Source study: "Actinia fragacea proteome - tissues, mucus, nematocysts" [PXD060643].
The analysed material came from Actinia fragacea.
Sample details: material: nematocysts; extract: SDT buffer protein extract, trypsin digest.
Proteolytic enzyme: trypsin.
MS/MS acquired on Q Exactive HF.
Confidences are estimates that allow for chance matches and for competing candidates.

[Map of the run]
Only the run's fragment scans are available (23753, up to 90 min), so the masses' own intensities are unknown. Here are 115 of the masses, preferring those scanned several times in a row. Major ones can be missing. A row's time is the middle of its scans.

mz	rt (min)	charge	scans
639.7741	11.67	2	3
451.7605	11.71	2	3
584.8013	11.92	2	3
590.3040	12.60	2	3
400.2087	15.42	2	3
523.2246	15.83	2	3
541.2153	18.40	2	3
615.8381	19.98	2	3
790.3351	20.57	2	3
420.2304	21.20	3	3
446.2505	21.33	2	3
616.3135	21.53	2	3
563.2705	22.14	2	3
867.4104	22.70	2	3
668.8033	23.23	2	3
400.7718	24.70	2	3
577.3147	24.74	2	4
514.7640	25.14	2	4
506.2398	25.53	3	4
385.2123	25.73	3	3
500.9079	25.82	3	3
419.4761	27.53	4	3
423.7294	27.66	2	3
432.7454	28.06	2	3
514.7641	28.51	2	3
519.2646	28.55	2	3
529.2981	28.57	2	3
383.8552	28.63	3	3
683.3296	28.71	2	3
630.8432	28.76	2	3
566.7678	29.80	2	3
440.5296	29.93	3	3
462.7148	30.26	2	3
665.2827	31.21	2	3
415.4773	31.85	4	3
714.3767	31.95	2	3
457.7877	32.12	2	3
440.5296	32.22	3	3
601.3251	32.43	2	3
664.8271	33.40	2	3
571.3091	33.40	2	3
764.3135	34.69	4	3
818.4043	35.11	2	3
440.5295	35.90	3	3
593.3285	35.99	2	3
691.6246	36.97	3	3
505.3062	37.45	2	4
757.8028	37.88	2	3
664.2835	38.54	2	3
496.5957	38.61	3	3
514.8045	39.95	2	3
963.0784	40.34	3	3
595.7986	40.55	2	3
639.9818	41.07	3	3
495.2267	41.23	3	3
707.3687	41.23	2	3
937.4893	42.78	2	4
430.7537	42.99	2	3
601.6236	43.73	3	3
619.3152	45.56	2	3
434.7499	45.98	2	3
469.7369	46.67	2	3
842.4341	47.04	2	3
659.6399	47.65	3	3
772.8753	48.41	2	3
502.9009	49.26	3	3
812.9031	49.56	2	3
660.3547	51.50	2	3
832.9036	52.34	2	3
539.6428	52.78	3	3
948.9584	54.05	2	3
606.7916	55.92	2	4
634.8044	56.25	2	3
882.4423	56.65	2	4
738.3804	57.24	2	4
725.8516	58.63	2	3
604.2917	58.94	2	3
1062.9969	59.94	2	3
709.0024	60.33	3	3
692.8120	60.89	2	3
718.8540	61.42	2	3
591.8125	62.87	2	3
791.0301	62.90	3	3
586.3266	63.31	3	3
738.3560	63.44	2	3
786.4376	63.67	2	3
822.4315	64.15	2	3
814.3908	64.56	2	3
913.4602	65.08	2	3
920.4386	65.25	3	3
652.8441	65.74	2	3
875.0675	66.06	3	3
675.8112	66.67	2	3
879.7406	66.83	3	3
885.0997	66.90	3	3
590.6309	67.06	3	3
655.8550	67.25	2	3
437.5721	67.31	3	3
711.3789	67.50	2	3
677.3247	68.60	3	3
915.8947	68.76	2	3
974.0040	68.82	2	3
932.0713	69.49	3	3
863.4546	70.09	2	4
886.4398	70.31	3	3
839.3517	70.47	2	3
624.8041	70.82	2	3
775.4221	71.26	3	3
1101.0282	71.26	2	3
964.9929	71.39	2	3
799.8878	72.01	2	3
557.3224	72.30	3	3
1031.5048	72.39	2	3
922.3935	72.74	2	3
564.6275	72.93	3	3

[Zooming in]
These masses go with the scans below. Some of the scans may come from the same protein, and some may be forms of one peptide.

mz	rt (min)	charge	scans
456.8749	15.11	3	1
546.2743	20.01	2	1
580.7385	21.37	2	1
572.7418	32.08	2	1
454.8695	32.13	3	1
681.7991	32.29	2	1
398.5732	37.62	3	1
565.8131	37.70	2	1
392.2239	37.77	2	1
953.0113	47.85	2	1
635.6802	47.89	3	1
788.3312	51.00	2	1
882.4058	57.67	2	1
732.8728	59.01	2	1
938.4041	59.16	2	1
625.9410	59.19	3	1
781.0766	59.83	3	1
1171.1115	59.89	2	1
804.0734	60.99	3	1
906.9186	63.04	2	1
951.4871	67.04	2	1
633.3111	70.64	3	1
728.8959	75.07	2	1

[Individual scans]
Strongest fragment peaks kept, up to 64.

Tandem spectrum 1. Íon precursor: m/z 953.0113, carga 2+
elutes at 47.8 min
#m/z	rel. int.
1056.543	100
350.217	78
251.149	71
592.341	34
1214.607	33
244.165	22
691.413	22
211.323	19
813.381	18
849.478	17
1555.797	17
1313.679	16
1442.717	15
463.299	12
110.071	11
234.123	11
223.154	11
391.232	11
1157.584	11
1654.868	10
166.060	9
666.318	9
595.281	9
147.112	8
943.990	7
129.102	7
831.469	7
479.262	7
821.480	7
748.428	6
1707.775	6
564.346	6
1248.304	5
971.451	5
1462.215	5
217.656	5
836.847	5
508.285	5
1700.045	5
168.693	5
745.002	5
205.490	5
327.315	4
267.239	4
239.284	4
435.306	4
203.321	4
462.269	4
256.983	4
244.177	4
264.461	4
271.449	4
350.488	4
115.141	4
Interpreted peaks: y1 +K 147.11, y2 +P 244.17, y3 +F 391.23, y4 +A 462.27, y10 1056.54, y11 +T 1157.58, y12 +G 1214.61, y13 +V 1313.68, y14 +E 1442.72, y15 +I 1555.80, y16 +V 1654.87, b2 +LH 251.15, b3 +V 350.22, b4 +I 463.30, b5 +E 592.34, b6 +V 691.41, b7 +G 748.43, b8 +T 849.48, y1-18 129.10, b8-18 831.47, a2 223.15, a4 435.31, a5 564.35, a8 821.48, int. HVIE 479.26, int. PPTGNQ 595.28, imm(H) 110.07
Call: LHVIEVGTPPTGNQAFPK
Est. probability: 99%
Source protein: Clathrin heavy chain (LOC116303332, A0A6P8IR16, Actinia tenebrosa)

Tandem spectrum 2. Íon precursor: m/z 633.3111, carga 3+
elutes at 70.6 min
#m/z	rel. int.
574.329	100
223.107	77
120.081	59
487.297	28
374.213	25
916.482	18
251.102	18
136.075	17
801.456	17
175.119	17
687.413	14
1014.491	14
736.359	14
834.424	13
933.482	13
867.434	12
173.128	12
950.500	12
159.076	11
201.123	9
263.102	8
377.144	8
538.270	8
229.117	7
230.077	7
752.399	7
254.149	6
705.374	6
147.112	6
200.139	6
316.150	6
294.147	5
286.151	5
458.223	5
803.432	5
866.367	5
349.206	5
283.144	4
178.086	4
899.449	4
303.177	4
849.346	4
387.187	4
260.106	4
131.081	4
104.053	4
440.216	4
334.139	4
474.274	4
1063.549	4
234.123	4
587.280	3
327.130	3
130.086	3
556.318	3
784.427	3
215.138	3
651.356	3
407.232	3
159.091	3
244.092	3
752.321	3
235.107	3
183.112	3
Interpreted peaks: y1 +R 175.12, y2 +Q 303.18, y3 +A 374.21, y4 +L 487.30, y5 +S 574.33, y6 +I 687.41, y7 +N 801.46, y8 +D 916.48, y9 +F 1063.55, b2 +AS 159.08, b4 +ID 387.19, b5 +A 458.22, y2-17 286.15, y5-18 556.32, y7-17 784.43, y8-17 899.45, b3-18 254.15, b5-18 440.22, b6-18 587.28, a2 131.08, int. SI-28 173.13, int. SI-18 183.11, int. SI 201.12, int. ID 229.12, int. DN 230.08, int. FD-28 235.11, int. FD 263.10, int. SID 316.15, int. DAF 334.14, int. FDN 377.14, imm(F) 120.08
Call: ASIDAFDNFDNISLAQR with an M+1 precursor
Est. probability: 98%
Source protein: Clathrin heavy chain (LOC116303332, A0A6P8IR16, Actinia tenebrosa)

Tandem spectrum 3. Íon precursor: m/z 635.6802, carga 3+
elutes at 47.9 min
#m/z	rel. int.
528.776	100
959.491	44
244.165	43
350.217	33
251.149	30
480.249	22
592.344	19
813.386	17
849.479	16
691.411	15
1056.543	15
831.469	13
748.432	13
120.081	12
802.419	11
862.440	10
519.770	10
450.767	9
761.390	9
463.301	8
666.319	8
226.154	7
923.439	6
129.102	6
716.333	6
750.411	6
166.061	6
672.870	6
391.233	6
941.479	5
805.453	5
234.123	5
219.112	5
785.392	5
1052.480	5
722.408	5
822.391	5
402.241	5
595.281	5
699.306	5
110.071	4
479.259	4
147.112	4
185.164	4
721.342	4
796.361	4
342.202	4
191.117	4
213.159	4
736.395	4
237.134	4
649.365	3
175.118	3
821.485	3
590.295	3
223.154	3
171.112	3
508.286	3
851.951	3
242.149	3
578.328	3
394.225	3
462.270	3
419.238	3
Same neutral mass as scan 1, in a different charge state and at about the same time. Shared peaks include that scan's b6, b7, b8, y1, y2, y3, y4 and y10.
Interpreted peaks: y1 +K 147.11, y2 +P 244.17, y3 +F 391.23, y4 +A 462.27, y7 +GNQ 761.39, y8 +T 862.44, y9 +P 959.49, y9(2+) 480.25, y10 +P 1056.54, y10(2+) 528.78, b2 +LH 251.15, b3 +V 350.22, b4 +I 463.30, b5 +E 592.34, b6 +V 691.41, b7 +G 748.43, b8 +T 849.48, y1-18 129.10, y2-18 226.15, y9-18 941.48, y10-18(2+) 519.77, b8-18 831.47, a2 223.15, a8 821.49, int. VI-28 185.16, int. AF-28 191.12, int. VI 213.16, int. AF 219.11, int. HV 237.13, int. VIE 342.20, int. HVIE 479.26, int. PPTGNQ 595.28, imm(H) 110.07, imm(F) 120.08
Call: LHVIEVGTPPTGNQAFPK
Est. probability: 99%
Source protein: Clathrin heavy chain (LOC116303332, A0A6P8IR16, Actinia tenebrosa)

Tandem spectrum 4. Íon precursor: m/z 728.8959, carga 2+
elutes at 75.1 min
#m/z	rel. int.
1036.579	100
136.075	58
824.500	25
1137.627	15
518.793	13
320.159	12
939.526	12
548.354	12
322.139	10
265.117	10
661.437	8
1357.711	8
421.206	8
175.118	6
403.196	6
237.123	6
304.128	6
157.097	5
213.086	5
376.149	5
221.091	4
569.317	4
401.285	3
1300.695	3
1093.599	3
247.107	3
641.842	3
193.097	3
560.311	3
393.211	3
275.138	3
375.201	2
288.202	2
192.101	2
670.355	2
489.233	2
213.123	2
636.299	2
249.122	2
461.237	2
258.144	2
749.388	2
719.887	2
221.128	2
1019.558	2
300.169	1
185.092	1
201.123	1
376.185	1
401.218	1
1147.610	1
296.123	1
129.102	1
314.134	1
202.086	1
Interpreted peaks: y1 +R 175.12, y2 +L 288.20, y3 +L 401.29, y4 +F 548.35, y5 +I 661.44, y6 +Y 824.50, y7 +D 939.53, y8 +P 1036.58, y8(2+) 518.79, y9 +T 1137.63, y9(2+) 569.32, y10 +Y 1300.70, y11 +G 1357.71, b2 +VG 157.10, b3 +Y 320.16, b4 +T 421.21, y8-17 1019.56, y9-18(2+) 560.31, y10-18(2+) 641.84, y11-18(2+) 670.36, b4-18 403.20, a2 129.10, a4 393.21, p-18(2+) 719.89, int. PD-28 185.09, int. GY-28 193.10, int. PD 213.09, int. GY 221.09, int. YT-28 237.12, int. YT-18 247.11, int. YT 265.12, int. TPD-18 296.12, int. GYT-18 304.13, int. TPD 314.13, int. GYT 322.14, int. PDY 376.15, int. PDYI 489.23, int. PDYIF 636.30, int. PDYIFL 749.39, imm(Y) 136.08
Call: VGYTPDYIFLLR
Est. probability: 99%
Source protein: Clathrin heavy chain (LOC116303332, A0A6P8IR16, Actinia tenebrosa)

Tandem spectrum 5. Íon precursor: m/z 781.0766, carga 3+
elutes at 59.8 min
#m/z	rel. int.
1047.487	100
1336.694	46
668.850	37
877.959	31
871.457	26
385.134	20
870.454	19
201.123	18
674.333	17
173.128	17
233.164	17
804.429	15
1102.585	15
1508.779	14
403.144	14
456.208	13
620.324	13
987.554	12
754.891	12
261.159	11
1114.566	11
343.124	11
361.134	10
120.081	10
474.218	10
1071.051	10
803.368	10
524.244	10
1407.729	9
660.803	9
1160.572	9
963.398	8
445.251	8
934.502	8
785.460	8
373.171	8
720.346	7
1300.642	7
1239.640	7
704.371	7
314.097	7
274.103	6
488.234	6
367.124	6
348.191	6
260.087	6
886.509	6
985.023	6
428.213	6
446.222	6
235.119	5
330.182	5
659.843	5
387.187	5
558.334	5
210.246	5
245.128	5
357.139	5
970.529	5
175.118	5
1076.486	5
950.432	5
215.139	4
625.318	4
Interpreted peaks: y1 +R 175.12, y4 +GVN 445.25, y5 +I 558.33, y8 +GGI 785.46, y9 +T 886.51, y10 +T 987.55, y13 +PHD 1336.69, y13(2+) 668.85, y14 +A 1407.73, y14(2+) 704.37, y15 +T 1508.78, y15(2+) 754.89, y16(2+) +V 804.43, y17(2+) +F 877.96, y19(2+) +TI 985.02, y21(2+) +GD 1071.05, y22(2+) +S 1114.57, b2 +IS 201.12, b4 +GD 373.17, b5 +T 474.22, b11 1102.59, b12 +H 1239.64, b12(2+) 620.32, y10-17 970.53, y13-18(2+) 659.84, b5-18 456.21, a2 173.13, a5 446.22, int. TI 215.14, int. IF-28 233.16, int. PH 235.12, int. SGD 260.09, int. IF 261.16, int. GDT 274.10, int. FVT-18 330.18, int. FVT 348.19, int. SGDT 361.13, int. GDTI 387.19, imm(F) 120.08
Call: ISGDTIFVTAPHDTTGGIIGVNR
Est. probability: 99%
Source protein: Clathrin heavy chain (LOC116303332, A0A6P8IR16, Actinia tenebrosa)

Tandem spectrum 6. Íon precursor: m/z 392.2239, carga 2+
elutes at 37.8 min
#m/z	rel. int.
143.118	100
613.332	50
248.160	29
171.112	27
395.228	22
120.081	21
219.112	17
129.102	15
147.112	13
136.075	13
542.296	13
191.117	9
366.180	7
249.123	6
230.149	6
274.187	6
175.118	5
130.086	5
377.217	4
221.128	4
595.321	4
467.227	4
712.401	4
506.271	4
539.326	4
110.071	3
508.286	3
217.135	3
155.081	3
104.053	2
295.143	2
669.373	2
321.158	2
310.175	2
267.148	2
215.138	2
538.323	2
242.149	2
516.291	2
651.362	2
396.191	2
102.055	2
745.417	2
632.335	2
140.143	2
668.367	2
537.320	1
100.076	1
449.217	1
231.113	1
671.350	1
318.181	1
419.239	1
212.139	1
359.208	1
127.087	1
Interpreted peaks: y1 +K 147.11, y2 +T 248.16, y3 +F 395.23, y4 +F 542.30, y5 +A 613.33, y6 +V 712.40, b2 +AV 171.11, b3 +A 242.15, y1-18 129.10, y1-17 130.09, y2-18 230.15, y3-18 377.22, y5-18 595.32, a2 143.12, int. AF-28 191.12, int. AF 219.11, int. FT-28 221.13, int. FT-18 231.11, int. FT 249.12, int. FF-28 267.15, int. FF 295.14, int. VAF 318.18, int. AFF 366.18, int. FFT 396.19, int. AFFT 467.23, imm(F) 120.08
Call: AVAFFTK
Est. probability: 99%
Source protein: Clathrin heavy chain (LOC116303332, A0A6P8IR16, Actinia tenebrosa)

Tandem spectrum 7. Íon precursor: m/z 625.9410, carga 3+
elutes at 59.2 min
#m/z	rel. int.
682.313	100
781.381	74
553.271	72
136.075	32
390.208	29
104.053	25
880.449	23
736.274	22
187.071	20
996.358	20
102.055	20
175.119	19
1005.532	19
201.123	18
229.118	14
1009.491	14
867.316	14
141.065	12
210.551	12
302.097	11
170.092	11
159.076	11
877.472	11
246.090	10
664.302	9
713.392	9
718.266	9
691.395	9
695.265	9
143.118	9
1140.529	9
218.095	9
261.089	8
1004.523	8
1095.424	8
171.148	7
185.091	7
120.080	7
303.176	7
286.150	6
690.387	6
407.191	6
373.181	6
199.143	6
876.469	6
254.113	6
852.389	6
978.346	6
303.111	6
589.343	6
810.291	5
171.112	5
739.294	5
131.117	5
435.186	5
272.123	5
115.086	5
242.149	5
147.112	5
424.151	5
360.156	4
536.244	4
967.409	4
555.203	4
Interpreted peaks: y1 +R 175.12, y2 +Q 303.18, y3 +S 390.21, y4 +Y 553.27, y5 +E 682.31, y6 +V 781.38, y7 +V 880.45, y8 +E 1009.49, y9 +M 1140.53, b2 +AD 187.07, b3 +D 302.10, b7 736.27, b8 +M 867.32, b9 +E 996.36, b10 +V 1095.42, y2-17 286.15, y3-17 373.18, y4-17 536.24, y5-18 664.30, b6-18 555.20, b7-18 718.27, b9-18 978.35, a2 159.08, int. VV-28 171.15, int. PS 185.09, int. VV 199.14, int. EV-28 201.12, int. EV 229.12, int. PSS-18 254.11, int. ME 261.09, int. PSS 272.12, int. MEV 360.16, int. YME 424.15, int. PSSY 435.19, int. PSSYME 695.27, imm(E) 102.06, imm(M) 104.05, imm(Y) 136.08
Call: ADDPSSYMEVVEYSQR
Est. probability: 99%
Source protein: Clathrin heavy chain (LOC116303332, A0A6P8IR16, Actinia tenebrosa)

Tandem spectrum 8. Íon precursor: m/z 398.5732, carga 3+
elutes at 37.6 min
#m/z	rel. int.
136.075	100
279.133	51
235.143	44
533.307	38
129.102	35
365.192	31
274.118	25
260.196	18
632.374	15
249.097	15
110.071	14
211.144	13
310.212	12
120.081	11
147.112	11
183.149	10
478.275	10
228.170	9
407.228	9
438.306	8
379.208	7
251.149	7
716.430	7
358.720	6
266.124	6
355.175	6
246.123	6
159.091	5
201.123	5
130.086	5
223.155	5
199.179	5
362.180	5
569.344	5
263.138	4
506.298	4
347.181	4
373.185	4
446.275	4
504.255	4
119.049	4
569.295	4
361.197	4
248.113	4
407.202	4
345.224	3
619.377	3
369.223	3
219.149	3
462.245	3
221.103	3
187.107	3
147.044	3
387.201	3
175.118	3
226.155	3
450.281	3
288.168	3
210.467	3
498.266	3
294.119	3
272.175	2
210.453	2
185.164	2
Interpreted peaks: y2 +PY 279.13, y3 +K 407.23, y4 +V 506.30, y5 +L 619.38, y6 +P 716.43, y6(2+) 358.72, b3 +VQH 365.19, b4 +L 478.28, b5(2+) +P 288.17, b3-18 347.18, a4 450.28, int. PLV 310.21, int. QHL 379.21, int. PLVK 438.31, imm(H) 110.07, imm(Y) 136.08
Call: VQHLPLVKPY
Est. probability: 99%
Source protein: Clathrin heavy chain (LOC116303332, A0A6P8IR16, Actinia tenebrosa)

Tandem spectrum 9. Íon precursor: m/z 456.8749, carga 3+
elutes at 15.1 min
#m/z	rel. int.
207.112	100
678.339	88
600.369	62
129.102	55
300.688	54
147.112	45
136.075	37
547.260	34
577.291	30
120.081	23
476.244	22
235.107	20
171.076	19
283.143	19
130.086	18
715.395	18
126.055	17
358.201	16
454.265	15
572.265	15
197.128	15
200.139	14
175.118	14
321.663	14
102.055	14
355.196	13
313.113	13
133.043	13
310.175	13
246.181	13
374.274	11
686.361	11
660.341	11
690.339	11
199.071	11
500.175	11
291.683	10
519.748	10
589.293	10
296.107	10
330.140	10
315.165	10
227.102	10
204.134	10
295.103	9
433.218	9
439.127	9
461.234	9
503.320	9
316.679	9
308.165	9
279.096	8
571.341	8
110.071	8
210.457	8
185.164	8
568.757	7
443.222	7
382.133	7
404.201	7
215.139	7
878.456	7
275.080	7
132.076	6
Interpreted peaks: y1 +K 147.11, y2 +V 246.18, y3 +K 374.27, y4 +E 503.32, y5 +P 600.37, y5(2+) 300.69, y6 +D 715.40, y6(2+) 358.20, y7 +Y 878.46, y8(2+) +C[Carbamidomethyl] 519.75, y1-18 129.10, y1-17 130.09, y5-18(2+) 291.68, b2-18 199.07, b3-18 313.11, a1 102.06, int. PEK 355.20, int. C[Carbamidomethyl]YD 439.13, int. PEKV 454.27, imm(C(cam)) 133.04, imm(Y) 136.08
Call: ESNC[Carbamidomethyl]YDPEKVK
Est. probability: 99%
Source protein: Clathrin heavy chain (LOC116303332, A0A6P8IR16, Actinia tenebrosa)

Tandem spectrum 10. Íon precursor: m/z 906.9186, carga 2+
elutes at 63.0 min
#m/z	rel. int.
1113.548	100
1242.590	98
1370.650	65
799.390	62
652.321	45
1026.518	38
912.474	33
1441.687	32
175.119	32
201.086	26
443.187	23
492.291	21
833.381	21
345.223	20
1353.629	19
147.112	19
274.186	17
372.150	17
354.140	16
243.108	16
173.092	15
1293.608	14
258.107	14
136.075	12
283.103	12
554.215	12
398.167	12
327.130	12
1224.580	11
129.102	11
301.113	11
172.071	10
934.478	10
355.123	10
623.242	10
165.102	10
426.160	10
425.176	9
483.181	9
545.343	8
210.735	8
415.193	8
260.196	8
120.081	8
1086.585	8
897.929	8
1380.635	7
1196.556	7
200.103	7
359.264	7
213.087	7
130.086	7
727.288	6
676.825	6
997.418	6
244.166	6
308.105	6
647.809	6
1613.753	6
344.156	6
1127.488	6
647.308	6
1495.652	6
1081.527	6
Interpreted peaks: y1 +R 175.12, y2 +V 274.19, y3 +A 345.22, y4 +F 492.29, y5 +C[Carbamidomethyl] 652.32, y6 +F 799.39, y7 +L 912.47, y8 +N 1026.52, y9 +S 1113.55, y10 +E 1242.59, y11 +Q 1370.65, y12 +A 1441.69, b2 +AE 201.09, b3 +G 258.11, b4 +N 372.15, b5 +A 443.19, y10-18 1224.58, y11-17 1353.63, y11-18(2+) 676.83, b4-18 354.14, b4-17 355.12, b5-18 425.18, b5-17 426.16, b6-17 554.22, b10-17 997.42, a2 173.09, a4 344.16, a5 415.19, int. GN 172.07, int. AQ 200.10, int. GNA 243.11, int. EGN-18 283.10, int. EGN 301.11, int. FC[Carbamidomethyl] 308.11, imm(F) 120.08
Call: AEGNAQESNLFC[Carbamidomethyl]FAVR
Est. probability: 99%
Source protein: Clathrin heavy chain (LOC116303332, A0A6P8IR16, Actinia tenebrosa)

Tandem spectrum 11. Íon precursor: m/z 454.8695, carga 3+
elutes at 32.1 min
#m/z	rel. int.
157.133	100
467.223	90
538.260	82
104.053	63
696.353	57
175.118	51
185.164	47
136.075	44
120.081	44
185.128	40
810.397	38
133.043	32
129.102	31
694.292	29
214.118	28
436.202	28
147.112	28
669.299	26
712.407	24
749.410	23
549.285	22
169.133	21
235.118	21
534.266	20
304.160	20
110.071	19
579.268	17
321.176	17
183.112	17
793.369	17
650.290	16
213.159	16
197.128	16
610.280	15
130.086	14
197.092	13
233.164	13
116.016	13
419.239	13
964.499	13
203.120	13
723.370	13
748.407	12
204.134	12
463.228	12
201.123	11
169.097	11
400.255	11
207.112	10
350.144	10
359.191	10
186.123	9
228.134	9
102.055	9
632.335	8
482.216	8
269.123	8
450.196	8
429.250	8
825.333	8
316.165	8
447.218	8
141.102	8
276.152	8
Interpreted peaks: y1 +R 175.12, y2 +E 304.16, y3 +Y 467.22, y4 +A 538.26, y5 +M 669.30, b3 +DPH 350.14, b4 +L 463.23, b5 +A 534.27, b6 +C[Carbamidomethyl] 694.29, b7 +M 825.33, y3-17 450.20, int. PHLA 419.24, int. HLAC[Carbamidomethyl] 482.22, int. PHLAC[Carbamidomethyl] 579.27, imm(E) 102.06, imm(M) 104.05, imm(H) 110.07, imm(C(cam)) 133.04, imm(Y) 136.08
Call: DPHLAC[Carbamidomethyl]MAYER
Est. probability: 99%
Source protein: Clathrin heavy chain (LOC116303332, A0A6P8IR16, Actinia tenebrosa)

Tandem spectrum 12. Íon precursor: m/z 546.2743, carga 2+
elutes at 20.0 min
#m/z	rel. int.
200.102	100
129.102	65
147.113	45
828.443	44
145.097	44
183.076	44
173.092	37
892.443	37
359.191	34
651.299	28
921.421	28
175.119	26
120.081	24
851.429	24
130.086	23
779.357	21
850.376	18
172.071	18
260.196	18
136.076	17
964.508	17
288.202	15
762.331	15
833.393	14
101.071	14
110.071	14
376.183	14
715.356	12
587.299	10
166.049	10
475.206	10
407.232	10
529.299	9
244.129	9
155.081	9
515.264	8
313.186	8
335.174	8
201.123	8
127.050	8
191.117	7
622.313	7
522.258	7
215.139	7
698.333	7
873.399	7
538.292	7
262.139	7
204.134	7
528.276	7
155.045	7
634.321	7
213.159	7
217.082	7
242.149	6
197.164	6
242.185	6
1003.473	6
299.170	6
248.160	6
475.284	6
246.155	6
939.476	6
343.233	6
Interpreted peaks: y1 +K 147.11, y2 +I 260.20, y3 +M[Oxidation] 407.23, y4 +D 522.26, y5 +E 651.30, y6 +Q 779.36, y7 +L 892.44, b2 +AQ 200.10, b3 +L 313.19, y1-18 129.10, y1-17 130.09, y2-18 242.19, y3-64 343.23, y5-64 587.30, y6-64 715.36, y6-17 762.33, y7-64 828.44, y8-17 1003.47, b2-17 183.08, imm(Q) 101.07
Call: AQLQEDM[Oxidation]IK
Est. probability: 99%
Source protein: Clathrin heavy chain (LOC116303332, A0A6P8IR16, Actinia tenebrosa)

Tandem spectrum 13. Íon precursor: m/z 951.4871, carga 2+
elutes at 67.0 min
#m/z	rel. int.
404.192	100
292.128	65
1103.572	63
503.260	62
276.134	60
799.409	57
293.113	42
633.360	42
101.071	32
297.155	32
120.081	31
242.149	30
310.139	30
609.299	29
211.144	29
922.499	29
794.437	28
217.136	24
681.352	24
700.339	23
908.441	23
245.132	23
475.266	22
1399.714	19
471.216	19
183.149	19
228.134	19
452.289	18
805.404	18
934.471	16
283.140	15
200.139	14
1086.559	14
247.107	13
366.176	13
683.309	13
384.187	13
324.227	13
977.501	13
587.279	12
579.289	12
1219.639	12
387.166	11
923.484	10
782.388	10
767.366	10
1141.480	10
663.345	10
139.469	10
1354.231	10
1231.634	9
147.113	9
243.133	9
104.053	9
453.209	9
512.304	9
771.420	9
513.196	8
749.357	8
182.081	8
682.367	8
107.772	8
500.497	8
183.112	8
Interpreted peaks: y1 +Y 182.08, y2 +Q 310.14, y5 +PLL 633.36, y10 1103.57, y11 +Q 1231.63, y13 +PA 1399.71, b2 +FQ 276.13, b3 +Q 404.19, b4 +V 503.26, b7 +PAQ 799.41, y2-18 292.13, y2-17 293.11, b3-17 387.17, b7-17 782.39, a4 475.27, int. PL-28 183.15, int. QV-28 200.14, int. PL 211.14, int. QV 228.13, int. LQ 242.15, int. QPG 283.14, int. PAQ 297.16, int. PLL 324.23, int. PGQT 384.19, int. PLLQ 452.29, int. PGQTS 471.22, int. PAQPGQ 579.29, imm(Q) 101.07, imm(F) 120.08
Call: FQQVPAQPGQTSPLLQY
Est. probability: 99%
Source protein: Clathrin heavy chain (LOC116303332, A0A6P8IR16, Actinia tenebrosa)

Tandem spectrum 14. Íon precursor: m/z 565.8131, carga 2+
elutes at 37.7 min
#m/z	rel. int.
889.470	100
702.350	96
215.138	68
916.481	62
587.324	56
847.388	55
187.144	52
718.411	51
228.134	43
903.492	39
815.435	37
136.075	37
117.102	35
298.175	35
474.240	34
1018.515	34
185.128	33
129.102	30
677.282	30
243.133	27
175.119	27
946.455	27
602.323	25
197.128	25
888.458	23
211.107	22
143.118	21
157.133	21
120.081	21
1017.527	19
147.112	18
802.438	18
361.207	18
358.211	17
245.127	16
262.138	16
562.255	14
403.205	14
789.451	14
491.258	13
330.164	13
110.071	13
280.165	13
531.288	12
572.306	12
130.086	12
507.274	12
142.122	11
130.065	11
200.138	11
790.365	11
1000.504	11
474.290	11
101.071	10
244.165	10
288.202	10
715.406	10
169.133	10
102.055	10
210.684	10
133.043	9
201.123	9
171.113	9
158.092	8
Interpreted peaks: y1 +R 175.12, y3 +NN 403.21, y4 +A 474.24, y5 +L 587.32, y6 +D 702.35, y7 +L 815.44, y8 +T 916.48, y9 +T 1017.53, b2 +LT 215.14, y1-17 158.09, y9-17 1000.50, b2-18 197.13, b3-18 298.18, a2 187.14, int. TLD 330.16
Call: LTTLDLANNR
Est. probability: 99%
Source protein: Protein phosphatase 1 regulatory subunit 7-like (LOC116304666, A0A6P8IW43, Actinia tenebrosa)

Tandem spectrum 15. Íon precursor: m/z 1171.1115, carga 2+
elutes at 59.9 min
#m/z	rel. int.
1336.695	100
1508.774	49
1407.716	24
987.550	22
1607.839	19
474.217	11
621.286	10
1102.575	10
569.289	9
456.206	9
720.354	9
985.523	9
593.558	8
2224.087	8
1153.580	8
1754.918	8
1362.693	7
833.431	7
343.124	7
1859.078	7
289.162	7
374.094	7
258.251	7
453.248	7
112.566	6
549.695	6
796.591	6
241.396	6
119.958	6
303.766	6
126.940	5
Same neutral mass as scan 5, in a different charge state and at about the same time. The peaks in common include that scan's b5, b11, y10, y13, y14 and y15.
Interpreted peaks: y2 +NR 289.16, y10 987.55, y13 +PHD 1336.70, y14 +A 1407.72, y15 +T 1508.77, y16 +V 1607.84, y17 +F 1754.92, b5 474.22, b8 +IFV 833.43, b11 +TAP 1102.58, b5-18 456.21, b6-18 569.29
Call: ISGDTIFVTAPHDTTGGIIGVNR
Est. probability: 90%
Source protein: Clathrin heavy chain (LOC116303332, A0A6P8IR16, Actinia tenebrosa)

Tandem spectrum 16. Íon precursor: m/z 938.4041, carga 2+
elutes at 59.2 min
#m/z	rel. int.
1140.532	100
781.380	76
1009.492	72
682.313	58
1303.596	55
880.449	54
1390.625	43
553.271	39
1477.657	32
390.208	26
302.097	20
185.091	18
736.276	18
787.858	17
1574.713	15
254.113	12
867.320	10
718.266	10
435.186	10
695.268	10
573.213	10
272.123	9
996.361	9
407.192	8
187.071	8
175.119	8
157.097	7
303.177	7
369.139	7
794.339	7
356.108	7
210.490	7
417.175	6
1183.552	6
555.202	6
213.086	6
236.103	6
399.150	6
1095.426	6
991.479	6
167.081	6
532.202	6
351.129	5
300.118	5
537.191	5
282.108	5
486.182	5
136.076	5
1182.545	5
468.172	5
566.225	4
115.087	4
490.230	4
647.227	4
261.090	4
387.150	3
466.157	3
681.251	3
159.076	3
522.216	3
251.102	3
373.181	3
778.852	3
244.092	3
Same neutral mass as scan 7, at another charge and at about the same time. Recurring here: that scan's y2, y3, y4, y5, y6, y7, y8 and y9.
Interpreted peaks: y1 +R 175.12, y2 +Q 303.18, y3 +S 390.21, y4 +Y 553.27, y5 +E 682.31, y6 +V 781.38, y7 +V 880.45, y8 +E 1009.49, y9 +M 1140.53, y10 +Y 1303.60, y11 +S 1390.63, y12 +S 1477.66, y13 +P 1574.71, y13(2+) 787.86, b2 +AD 187.07, b3 +D 302.10, b4 +P 399.15, b5 +S 486.18, b6 +S 573.21, b7 +Y 736.28, b8 +M 867.32, b9 +E 996.36, b10 +V 1095.43, y3-17 373.18, y8-18 991.48, y13-18(2+) 778.85, b5-18 468.17, b6-18 555.20, b7-18 718.27, a2 159.08, int. PS-28 157.10, int. PS-18 167.08, int. PS 185.09, int. DP 213.09, int. SY 251.10, int. PSS-18 254.11, int. ME 261.09, int. PSS 272.12, int. DPS-18 282.11, int. DPS 300.12, int. DPSS 387.15, int. PSSY 435.19, int. PSSYM 566.23, int. PSSYME 695.27, imm(Y) 136.08
Call: ADDPSSYMEVVEYSQR
Est. probability: 99%
Source protein: Clathrin heavy chain (LOC116303332, A0A6P8IR16, Actinia tenebrosa)

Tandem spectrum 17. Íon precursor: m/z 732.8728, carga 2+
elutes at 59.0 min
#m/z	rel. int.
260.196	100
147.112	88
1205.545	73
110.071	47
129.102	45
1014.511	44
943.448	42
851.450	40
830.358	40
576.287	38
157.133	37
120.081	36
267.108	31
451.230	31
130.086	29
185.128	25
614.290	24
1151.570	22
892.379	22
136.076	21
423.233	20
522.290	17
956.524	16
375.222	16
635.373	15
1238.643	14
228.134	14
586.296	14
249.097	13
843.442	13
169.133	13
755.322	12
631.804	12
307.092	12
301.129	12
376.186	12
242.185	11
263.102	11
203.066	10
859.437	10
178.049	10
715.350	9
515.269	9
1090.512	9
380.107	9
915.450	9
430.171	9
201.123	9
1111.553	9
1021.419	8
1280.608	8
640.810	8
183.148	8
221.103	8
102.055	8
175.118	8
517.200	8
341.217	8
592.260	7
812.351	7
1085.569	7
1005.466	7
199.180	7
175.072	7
Interpreted peaks: y1 +K 147.11, y2 +I 260.20, y3 +D 375.22, y4 +F 522.29, y5 +I 635.37, y7 +TD 851.45, y8 +Y 1014.51, y9 +H 1151.57, y9(2+) 576.29, y10 +E 1280.61, y10(2+) 640.81, b2 +AL 185.13, b4 +EH 451.23, b5 +Y 614.29, b7 +TD 830.36, b8 +I 943.45, b9 +F 1090.51, b10 +D 1205.55, y1-18 129.10, y1-17 130.09, y2-18 242.19, y10-18(2+) 631.80, b7-18 812.35, a2 157.13, a4 423.23, a5 586.30, a8 915.45, int. EH-18 249.10, int. FD 263.10, int. EH 267.11, int. HY 301.13, int. DIF 376.19, int. EHY 430.17, int. HYTD 517.20, imm(E) 102.06, imm(H) 110.07, imm(F) 120.08, imm(Y) 136.08
Call: ALEHYTDIFDIK
Est. probability: 99%
Source protein: Clathrin heavy chain (LOC116303332, A0A6P8IR16, Actinia tenebrosa)

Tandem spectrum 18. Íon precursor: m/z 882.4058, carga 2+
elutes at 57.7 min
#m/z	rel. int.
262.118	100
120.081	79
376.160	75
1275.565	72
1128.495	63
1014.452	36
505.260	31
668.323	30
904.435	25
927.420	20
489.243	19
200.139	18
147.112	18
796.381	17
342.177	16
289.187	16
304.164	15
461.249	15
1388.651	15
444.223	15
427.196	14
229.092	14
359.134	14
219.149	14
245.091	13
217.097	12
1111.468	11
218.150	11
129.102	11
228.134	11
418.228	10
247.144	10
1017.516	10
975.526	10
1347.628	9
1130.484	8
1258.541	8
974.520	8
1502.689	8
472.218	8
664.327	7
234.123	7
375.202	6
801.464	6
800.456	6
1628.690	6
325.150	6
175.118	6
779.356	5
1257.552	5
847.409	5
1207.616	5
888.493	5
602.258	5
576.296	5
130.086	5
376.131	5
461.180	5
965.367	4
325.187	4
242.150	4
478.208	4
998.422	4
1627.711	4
Interpreted peaks: -
Call: unidentified

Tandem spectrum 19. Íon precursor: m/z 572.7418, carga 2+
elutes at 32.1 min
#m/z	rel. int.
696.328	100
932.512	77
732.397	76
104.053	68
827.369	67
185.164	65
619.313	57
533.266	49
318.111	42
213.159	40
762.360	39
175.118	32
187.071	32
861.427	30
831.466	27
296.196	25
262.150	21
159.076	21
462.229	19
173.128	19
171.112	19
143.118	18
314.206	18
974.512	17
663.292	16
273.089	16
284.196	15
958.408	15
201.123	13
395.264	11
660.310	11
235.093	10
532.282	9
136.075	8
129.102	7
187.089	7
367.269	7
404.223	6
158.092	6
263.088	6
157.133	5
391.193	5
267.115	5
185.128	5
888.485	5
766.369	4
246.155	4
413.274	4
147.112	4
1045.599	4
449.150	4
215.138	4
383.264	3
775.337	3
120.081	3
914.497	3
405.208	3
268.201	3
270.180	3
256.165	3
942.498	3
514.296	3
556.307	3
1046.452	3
Interpreted peaks: y1 +R 175.12, y2 +S 262.15, y3 +E 391.19, y4 +A 462.23, y5 +A 533.27, y6 +Y 696.33, y7 +M 827.37, y8 +M 958.41, b2 +DA 187.07, b3 +M 318.11, b4 +M 449.15, y1-17 158.09, a2 159.08, imm(M) 104.05, imm(Y) 136.08
Call: DAMMYAAESR
Est. probability: 99%
Source protein: Clathrin heavy chain (LOC116303332, A0A6P8IR16, Actinia tenebrosa)
Likely co-fragmented peptide: VLTVISQTQR (2+), giving b2 213.16, b3 314.21, y3 404.22, b4 413.27, y4 532.28, y5 619.31, y6 732.40, y7 831.47, y8 932.51, y9 1045.60

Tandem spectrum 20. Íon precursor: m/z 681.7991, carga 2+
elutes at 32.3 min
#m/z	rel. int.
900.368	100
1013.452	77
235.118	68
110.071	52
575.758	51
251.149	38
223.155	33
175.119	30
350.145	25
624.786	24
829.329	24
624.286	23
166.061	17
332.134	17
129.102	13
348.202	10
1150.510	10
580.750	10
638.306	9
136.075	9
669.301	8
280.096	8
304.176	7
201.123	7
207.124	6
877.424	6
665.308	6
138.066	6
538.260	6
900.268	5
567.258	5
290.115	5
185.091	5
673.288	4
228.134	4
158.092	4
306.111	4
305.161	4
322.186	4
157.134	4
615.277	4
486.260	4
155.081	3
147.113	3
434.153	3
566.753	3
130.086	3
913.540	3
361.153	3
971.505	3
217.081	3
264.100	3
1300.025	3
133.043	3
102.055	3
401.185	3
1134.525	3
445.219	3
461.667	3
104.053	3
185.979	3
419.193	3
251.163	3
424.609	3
The same neutral mass as scan 11, at another charge and at about the same time. The peaks in common include that scan's b3, y1, y4 and y5.
Interpreted peaks: y1 +R 175.12, y4 +AYE 538.26, y5 +M 669.30, y6 +C[Carbamidomethyl] 829.33, y7 +A 900.37, y8 +L 1013.45, y9 +H 1150.51, y9(2+) 575.76, y10(2+) +P 624.29, b3 +DPH 350.15, y1-17 158.09, y9-18(2+) 566.75, y10-18(2+) 615.28, b3-18 332.13, b4-18 445.22, a2 185.09, p-17(2+) 673.29, int. PH-28 207.12, int. HL-28 223.16, int. PH 235.12, int. HL 251.15, int. HLA 322.19, int. PHL 348.20, int. AC[Carbamidomethyl]MA 434.15, imm(E) 102.06, imm(M) 104.05, imm(H) 110.07, imm(C(cam)) 133.04, imm(Y) 136.08, y10(2+) M+1 624.79
Call: DPHLAC[Carbamidomethyl]MAYER
Est. probability: 99%
Source protein: Clathrin heavy chain (LOC116303332, A0A6P8IR16, Actinia tenebrosa)

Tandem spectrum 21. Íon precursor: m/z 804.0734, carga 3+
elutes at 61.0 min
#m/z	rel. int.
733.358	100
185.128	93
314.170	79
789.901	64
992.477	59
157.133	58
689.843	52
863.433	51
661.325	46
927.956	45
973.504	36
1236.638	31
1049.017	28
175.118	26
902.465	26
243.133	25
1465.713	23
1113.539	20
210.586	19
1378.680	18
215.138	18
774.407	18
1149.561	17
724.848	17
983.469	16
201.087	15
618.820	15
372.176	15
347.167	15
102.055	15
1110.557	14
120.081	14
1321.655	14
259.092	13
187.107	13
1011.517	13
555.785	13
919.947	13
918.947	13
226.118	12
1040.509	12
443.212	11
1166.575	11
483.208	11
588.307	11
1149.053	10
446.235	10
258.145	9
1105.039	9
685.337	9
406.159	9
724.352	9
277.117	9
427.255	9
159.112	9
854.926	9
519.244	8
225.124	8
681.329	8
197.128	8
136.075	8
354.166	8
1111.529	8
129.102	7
Interpreted peaks: y1 +R 175.12, y3 +GD 347.17, y4 +V 446.24, y6 +SQ 661.33, y7 +I 774.41, y8 +Q 902.47, y9 +A 973.50, y10 +H 1110.56, y10(2+) 555.79, y12 +PN 1321.66, y13 +G 1378.68, y13(2+) 689.84, y14 +S 1465.71, y14(2+) 733.36, y15(2+) +I 789.90, y16(2+) +F 863.43, y17(2+) +E 927.96, y18(2+) +E 992.48, y19(2+) +L 1049.02, y20(2+) +E 1113.54, y21(2+) +A 1149.05, b2 +LA 185.13, b3 +E 314.17, b4 +L 427.26, b6 +EE 685.34, y13-17(2+) 681.33, y14-18(2+) 724.35, y14-17(2+) 724.85, y16-17(2+) 854.93, y18-18(2+) 983.47, y19-17(2+) 1040.51, a2 157.13, int. AE 201.09, int. EL-28 215.14, int. EL-18 225.12, int. EL 243.13, int. ISG 258.15, int. EE 259.09, int. EF 277.12, int. ELE-18 354.17, int. ELE 372.18, int. EEF 406.16, int. AELE 443.21, int. LEEF 519.24, imm(E) 102.06, imm(F) 120.08, y21(2+) M+1 1149.56
Call: LAELEEFISGPNHAQISQVGDR
Est. probability: 99%
Source protein: Clathrin heavy chain (LOC116303332, A0A6P8IR16, Actinia tenebrosa)

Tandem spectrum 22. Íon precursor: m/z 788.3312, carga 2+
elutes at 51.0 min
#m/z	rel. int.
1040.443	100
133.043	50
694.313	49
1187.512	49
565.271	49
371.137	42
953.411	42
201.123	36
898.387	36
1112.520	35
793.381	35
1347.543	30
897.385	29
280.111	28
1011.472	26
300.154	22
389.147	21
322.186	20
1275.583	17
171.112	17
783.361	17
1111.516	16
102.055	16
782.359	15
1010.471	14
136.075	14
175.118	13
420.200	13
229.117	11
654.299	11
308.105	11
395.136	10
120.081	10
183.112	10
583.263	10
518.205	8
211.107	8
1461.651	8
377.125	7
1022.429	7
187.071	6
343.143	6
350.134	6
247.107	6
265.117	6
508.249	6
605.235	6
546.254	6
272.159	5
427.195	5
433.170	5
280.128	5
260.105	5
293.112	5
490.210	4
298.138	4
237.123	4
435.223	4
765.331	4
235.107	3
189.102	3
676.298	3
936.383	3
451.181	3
Interpreted peaks: y1 +R 175.12, y2 +F 322.19, y4 +GE 508.25, y5 +G 565.27, y6 +E 694.31, y7 +V 793.38, y8 +C[Carbamidomethyl] 953.41, y9 +S 1040.44, y10 +F 1187.51, y11 +C[Carbamidomethyl] 1347.54, b2 +EV 229.12, b3 +C[Carbamidomethyl] 389.15, y6-18 676.30, y8-17 936.38, y9-18 1022.43, b2-18 211.11, b3-18 371.14, b4-18 518.21, b5-18 605.24, a1 102.06, a2 201.12, int. EG 187.07, int. FS 235.11, int. VC[Carbamidomethyl] 260.11, int. C[Carbamidomethyl]F-28 280.11, int. C[Carbamidomethyl]F 308.11, int. C[Carbamidomethyl]FS-18 377.13, int. C[Carbamidomethyl]FS 395.14, imm(F) 120.08, imm(C(cam)) 133.04
Call: EVC[Carbamidomethyl]FSC[Carbamidomethyl]VEGGEFR
Est. probability: 99%
Source protein: Clathrin heavy chain (LOC116303332, A0A6P8IR16, Actinia tenebrosa)
Likely co-fragmented peptide: LGEYTIDQAYGGMR (2+), giving b2 171.11, b3 300.15, y4 420.20, y5 583.26, y6 654.30, y7 782.36, y8 897.39, y9 1010.47, y10 1111.52

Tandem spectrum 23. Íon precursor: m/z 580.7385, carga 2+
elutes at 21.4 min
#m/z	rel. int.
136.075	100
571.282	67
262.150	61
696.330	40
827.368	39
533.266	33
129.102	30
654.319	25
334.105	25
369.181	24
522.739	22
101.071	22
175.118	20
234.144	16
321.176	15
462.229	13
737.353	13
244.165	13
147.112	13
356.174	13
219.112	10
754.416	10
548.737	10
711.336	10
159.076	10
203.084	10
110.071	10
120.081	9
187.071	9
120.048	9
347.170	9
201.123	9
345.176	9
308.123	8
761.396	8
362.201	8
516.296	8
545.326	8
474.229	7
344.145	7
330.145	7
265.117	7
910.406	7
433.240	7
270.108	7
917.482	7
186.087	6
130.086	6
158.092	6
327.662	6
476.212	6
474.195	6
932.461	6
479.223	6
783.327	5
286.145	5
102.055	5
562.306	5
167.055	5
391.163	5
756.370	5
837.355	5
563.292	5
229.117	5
Against scan 19, this peptide measures about 15.99 Da heavier. Recurring here: that scan's b2, y1, y2, y4, y5, y6 and y7. Shifted by that mass: that scan's b3 to 334.11.
Interpreted peaks: y1 +R 175.12, y2 +S 262.15, y4 +AE 462.23, y5 +A 533.27, y6 +Y 696.33, y7 +M 827.37, b2 +DA 187.07, b3 +M[Oxidation] 334.11, y1-17 158.09, y8-64 910.41, b3-64 270.11, a2 159.08, p-64(2+) 548.74, imm(E) 102.06, imm(Y) 136.08
Call: DAM[Oxidation]MYAAESR
Est. probability: 99%
Source protein: Clathrin heavy chain (LOC116303332, A0A6P8IR16, Actinia tenebrosa)

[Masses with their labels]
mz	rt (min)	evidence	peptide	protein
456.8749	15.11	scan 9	ESNC[Carbamidomethyl]YDPEKVK	Clathrin heavy chain (A0A6P8IR16)
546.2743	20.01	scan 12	AQLQEDM[Oxidation]IK	Clathrin heavy chain (A0A6P8IR16)
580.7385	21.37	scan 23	DAM[Oxidation]MYAAESR	Clathrin heavy chain (A0A6P8IR16)
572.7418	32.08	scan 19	DAMMYAAESR	Clathrin heavy chain (A0A6P8IR16)
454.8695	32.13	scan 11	DPHLAC[Carbamidomethyl]MAYER	Clathrin heavy chain (A0A6P8IR16)
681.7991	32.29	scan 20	DPHLAC[Carbamidomethyl]MAYER	Clathrin heavy chain (A0A6P8IR16)
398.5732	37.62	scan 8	VQHLPLVKPY	Clathrin heavy chain (A0A6P8IR16)
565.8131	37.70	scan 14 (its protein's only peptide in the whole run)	LTTLDLANNR	Protein phosphatase 1 regulatory subunit 7-like (A0A6P8IW43) (rests on one peptide)
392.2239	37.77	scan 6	AVAFFTK	Clathrin heavy chain (A0A6P8IR16)
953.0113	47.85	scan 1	LHVIEVGTPPTGNQAFPK	Clathrin heavy chain (A0A6P8IR16)
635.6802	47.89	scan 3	LHVIEVGTPPTGNQAFPK	Clathrin heavy chain (A0A6P8IR16)
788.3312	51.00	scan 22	EVC[Carbamidomethyl]FSC[Carbamidomethyl]VEGGEFR	Clathrin heavy chain (A0A6P8IR16)
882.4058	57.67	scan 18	unassigned	-
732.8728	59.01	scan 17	ALEHYTDIFDIK	Clathrin heavy chain (A0A6P8IR16)
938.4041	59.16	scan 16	ADDPSSYMEVVEYSQR	Clathrin heavy chain (A0A6P8IR16)
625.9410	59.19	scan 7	ADDPSSYMEVVEYSQR	Clathrin heavy chain (A0A6P8IR16)
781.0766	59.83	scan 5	ISGDTIFVTAPHDTTGGIIGVNR	Clathrin heavy chain (A0A6P8IR16)
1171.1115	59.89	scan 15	ISGDTIFVTAPHDTTGGIIGVNR	Clathrin heavy chain (A0A6P8IR16)
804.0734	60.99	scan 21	LAELEEFISGPNHAQISQVGDR	Clathrin heavy chain (A0A6P8IR16)
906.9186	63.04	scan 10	AEGNAQESNLFC[Carbamidomethyl]FAVR	Clathrin heavy chain (A0A6P8IR16)
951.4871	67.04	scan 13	FQQVPAQPGQTSPLLQY	Clathrin heavy chain (A0A6P8IR16)
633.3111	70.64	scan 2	ASIDAFDNFDNISLAQR with an M+1 precursor	Clathrin heavy chain (A0A6P8IR16)
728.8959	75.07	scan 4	VGYTPDYIFLLR	Clathrin heavy chain (A0A6P8IR16)

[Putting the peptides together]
- Scans 1, 2, 3, 4, 5, 6, 7, 8, 9, 10, 11, 12, 13, 15, 16, 17, 19, 20, 21, 22 and 23: 16 peptides of Clathrin heavy chain (LOC116303332, A0A6P8IR16, Actinia tenebrosa). These scans cover residues 206-221, 228-245, 298-320, 401-417, 508-519, 627-638, 751-761, 914-924, 1115-1123, 1132-1147, 1184-1205, 1256-1268, 1436-1452, 1483-1499 and 1537-1546 of its 1675 residues.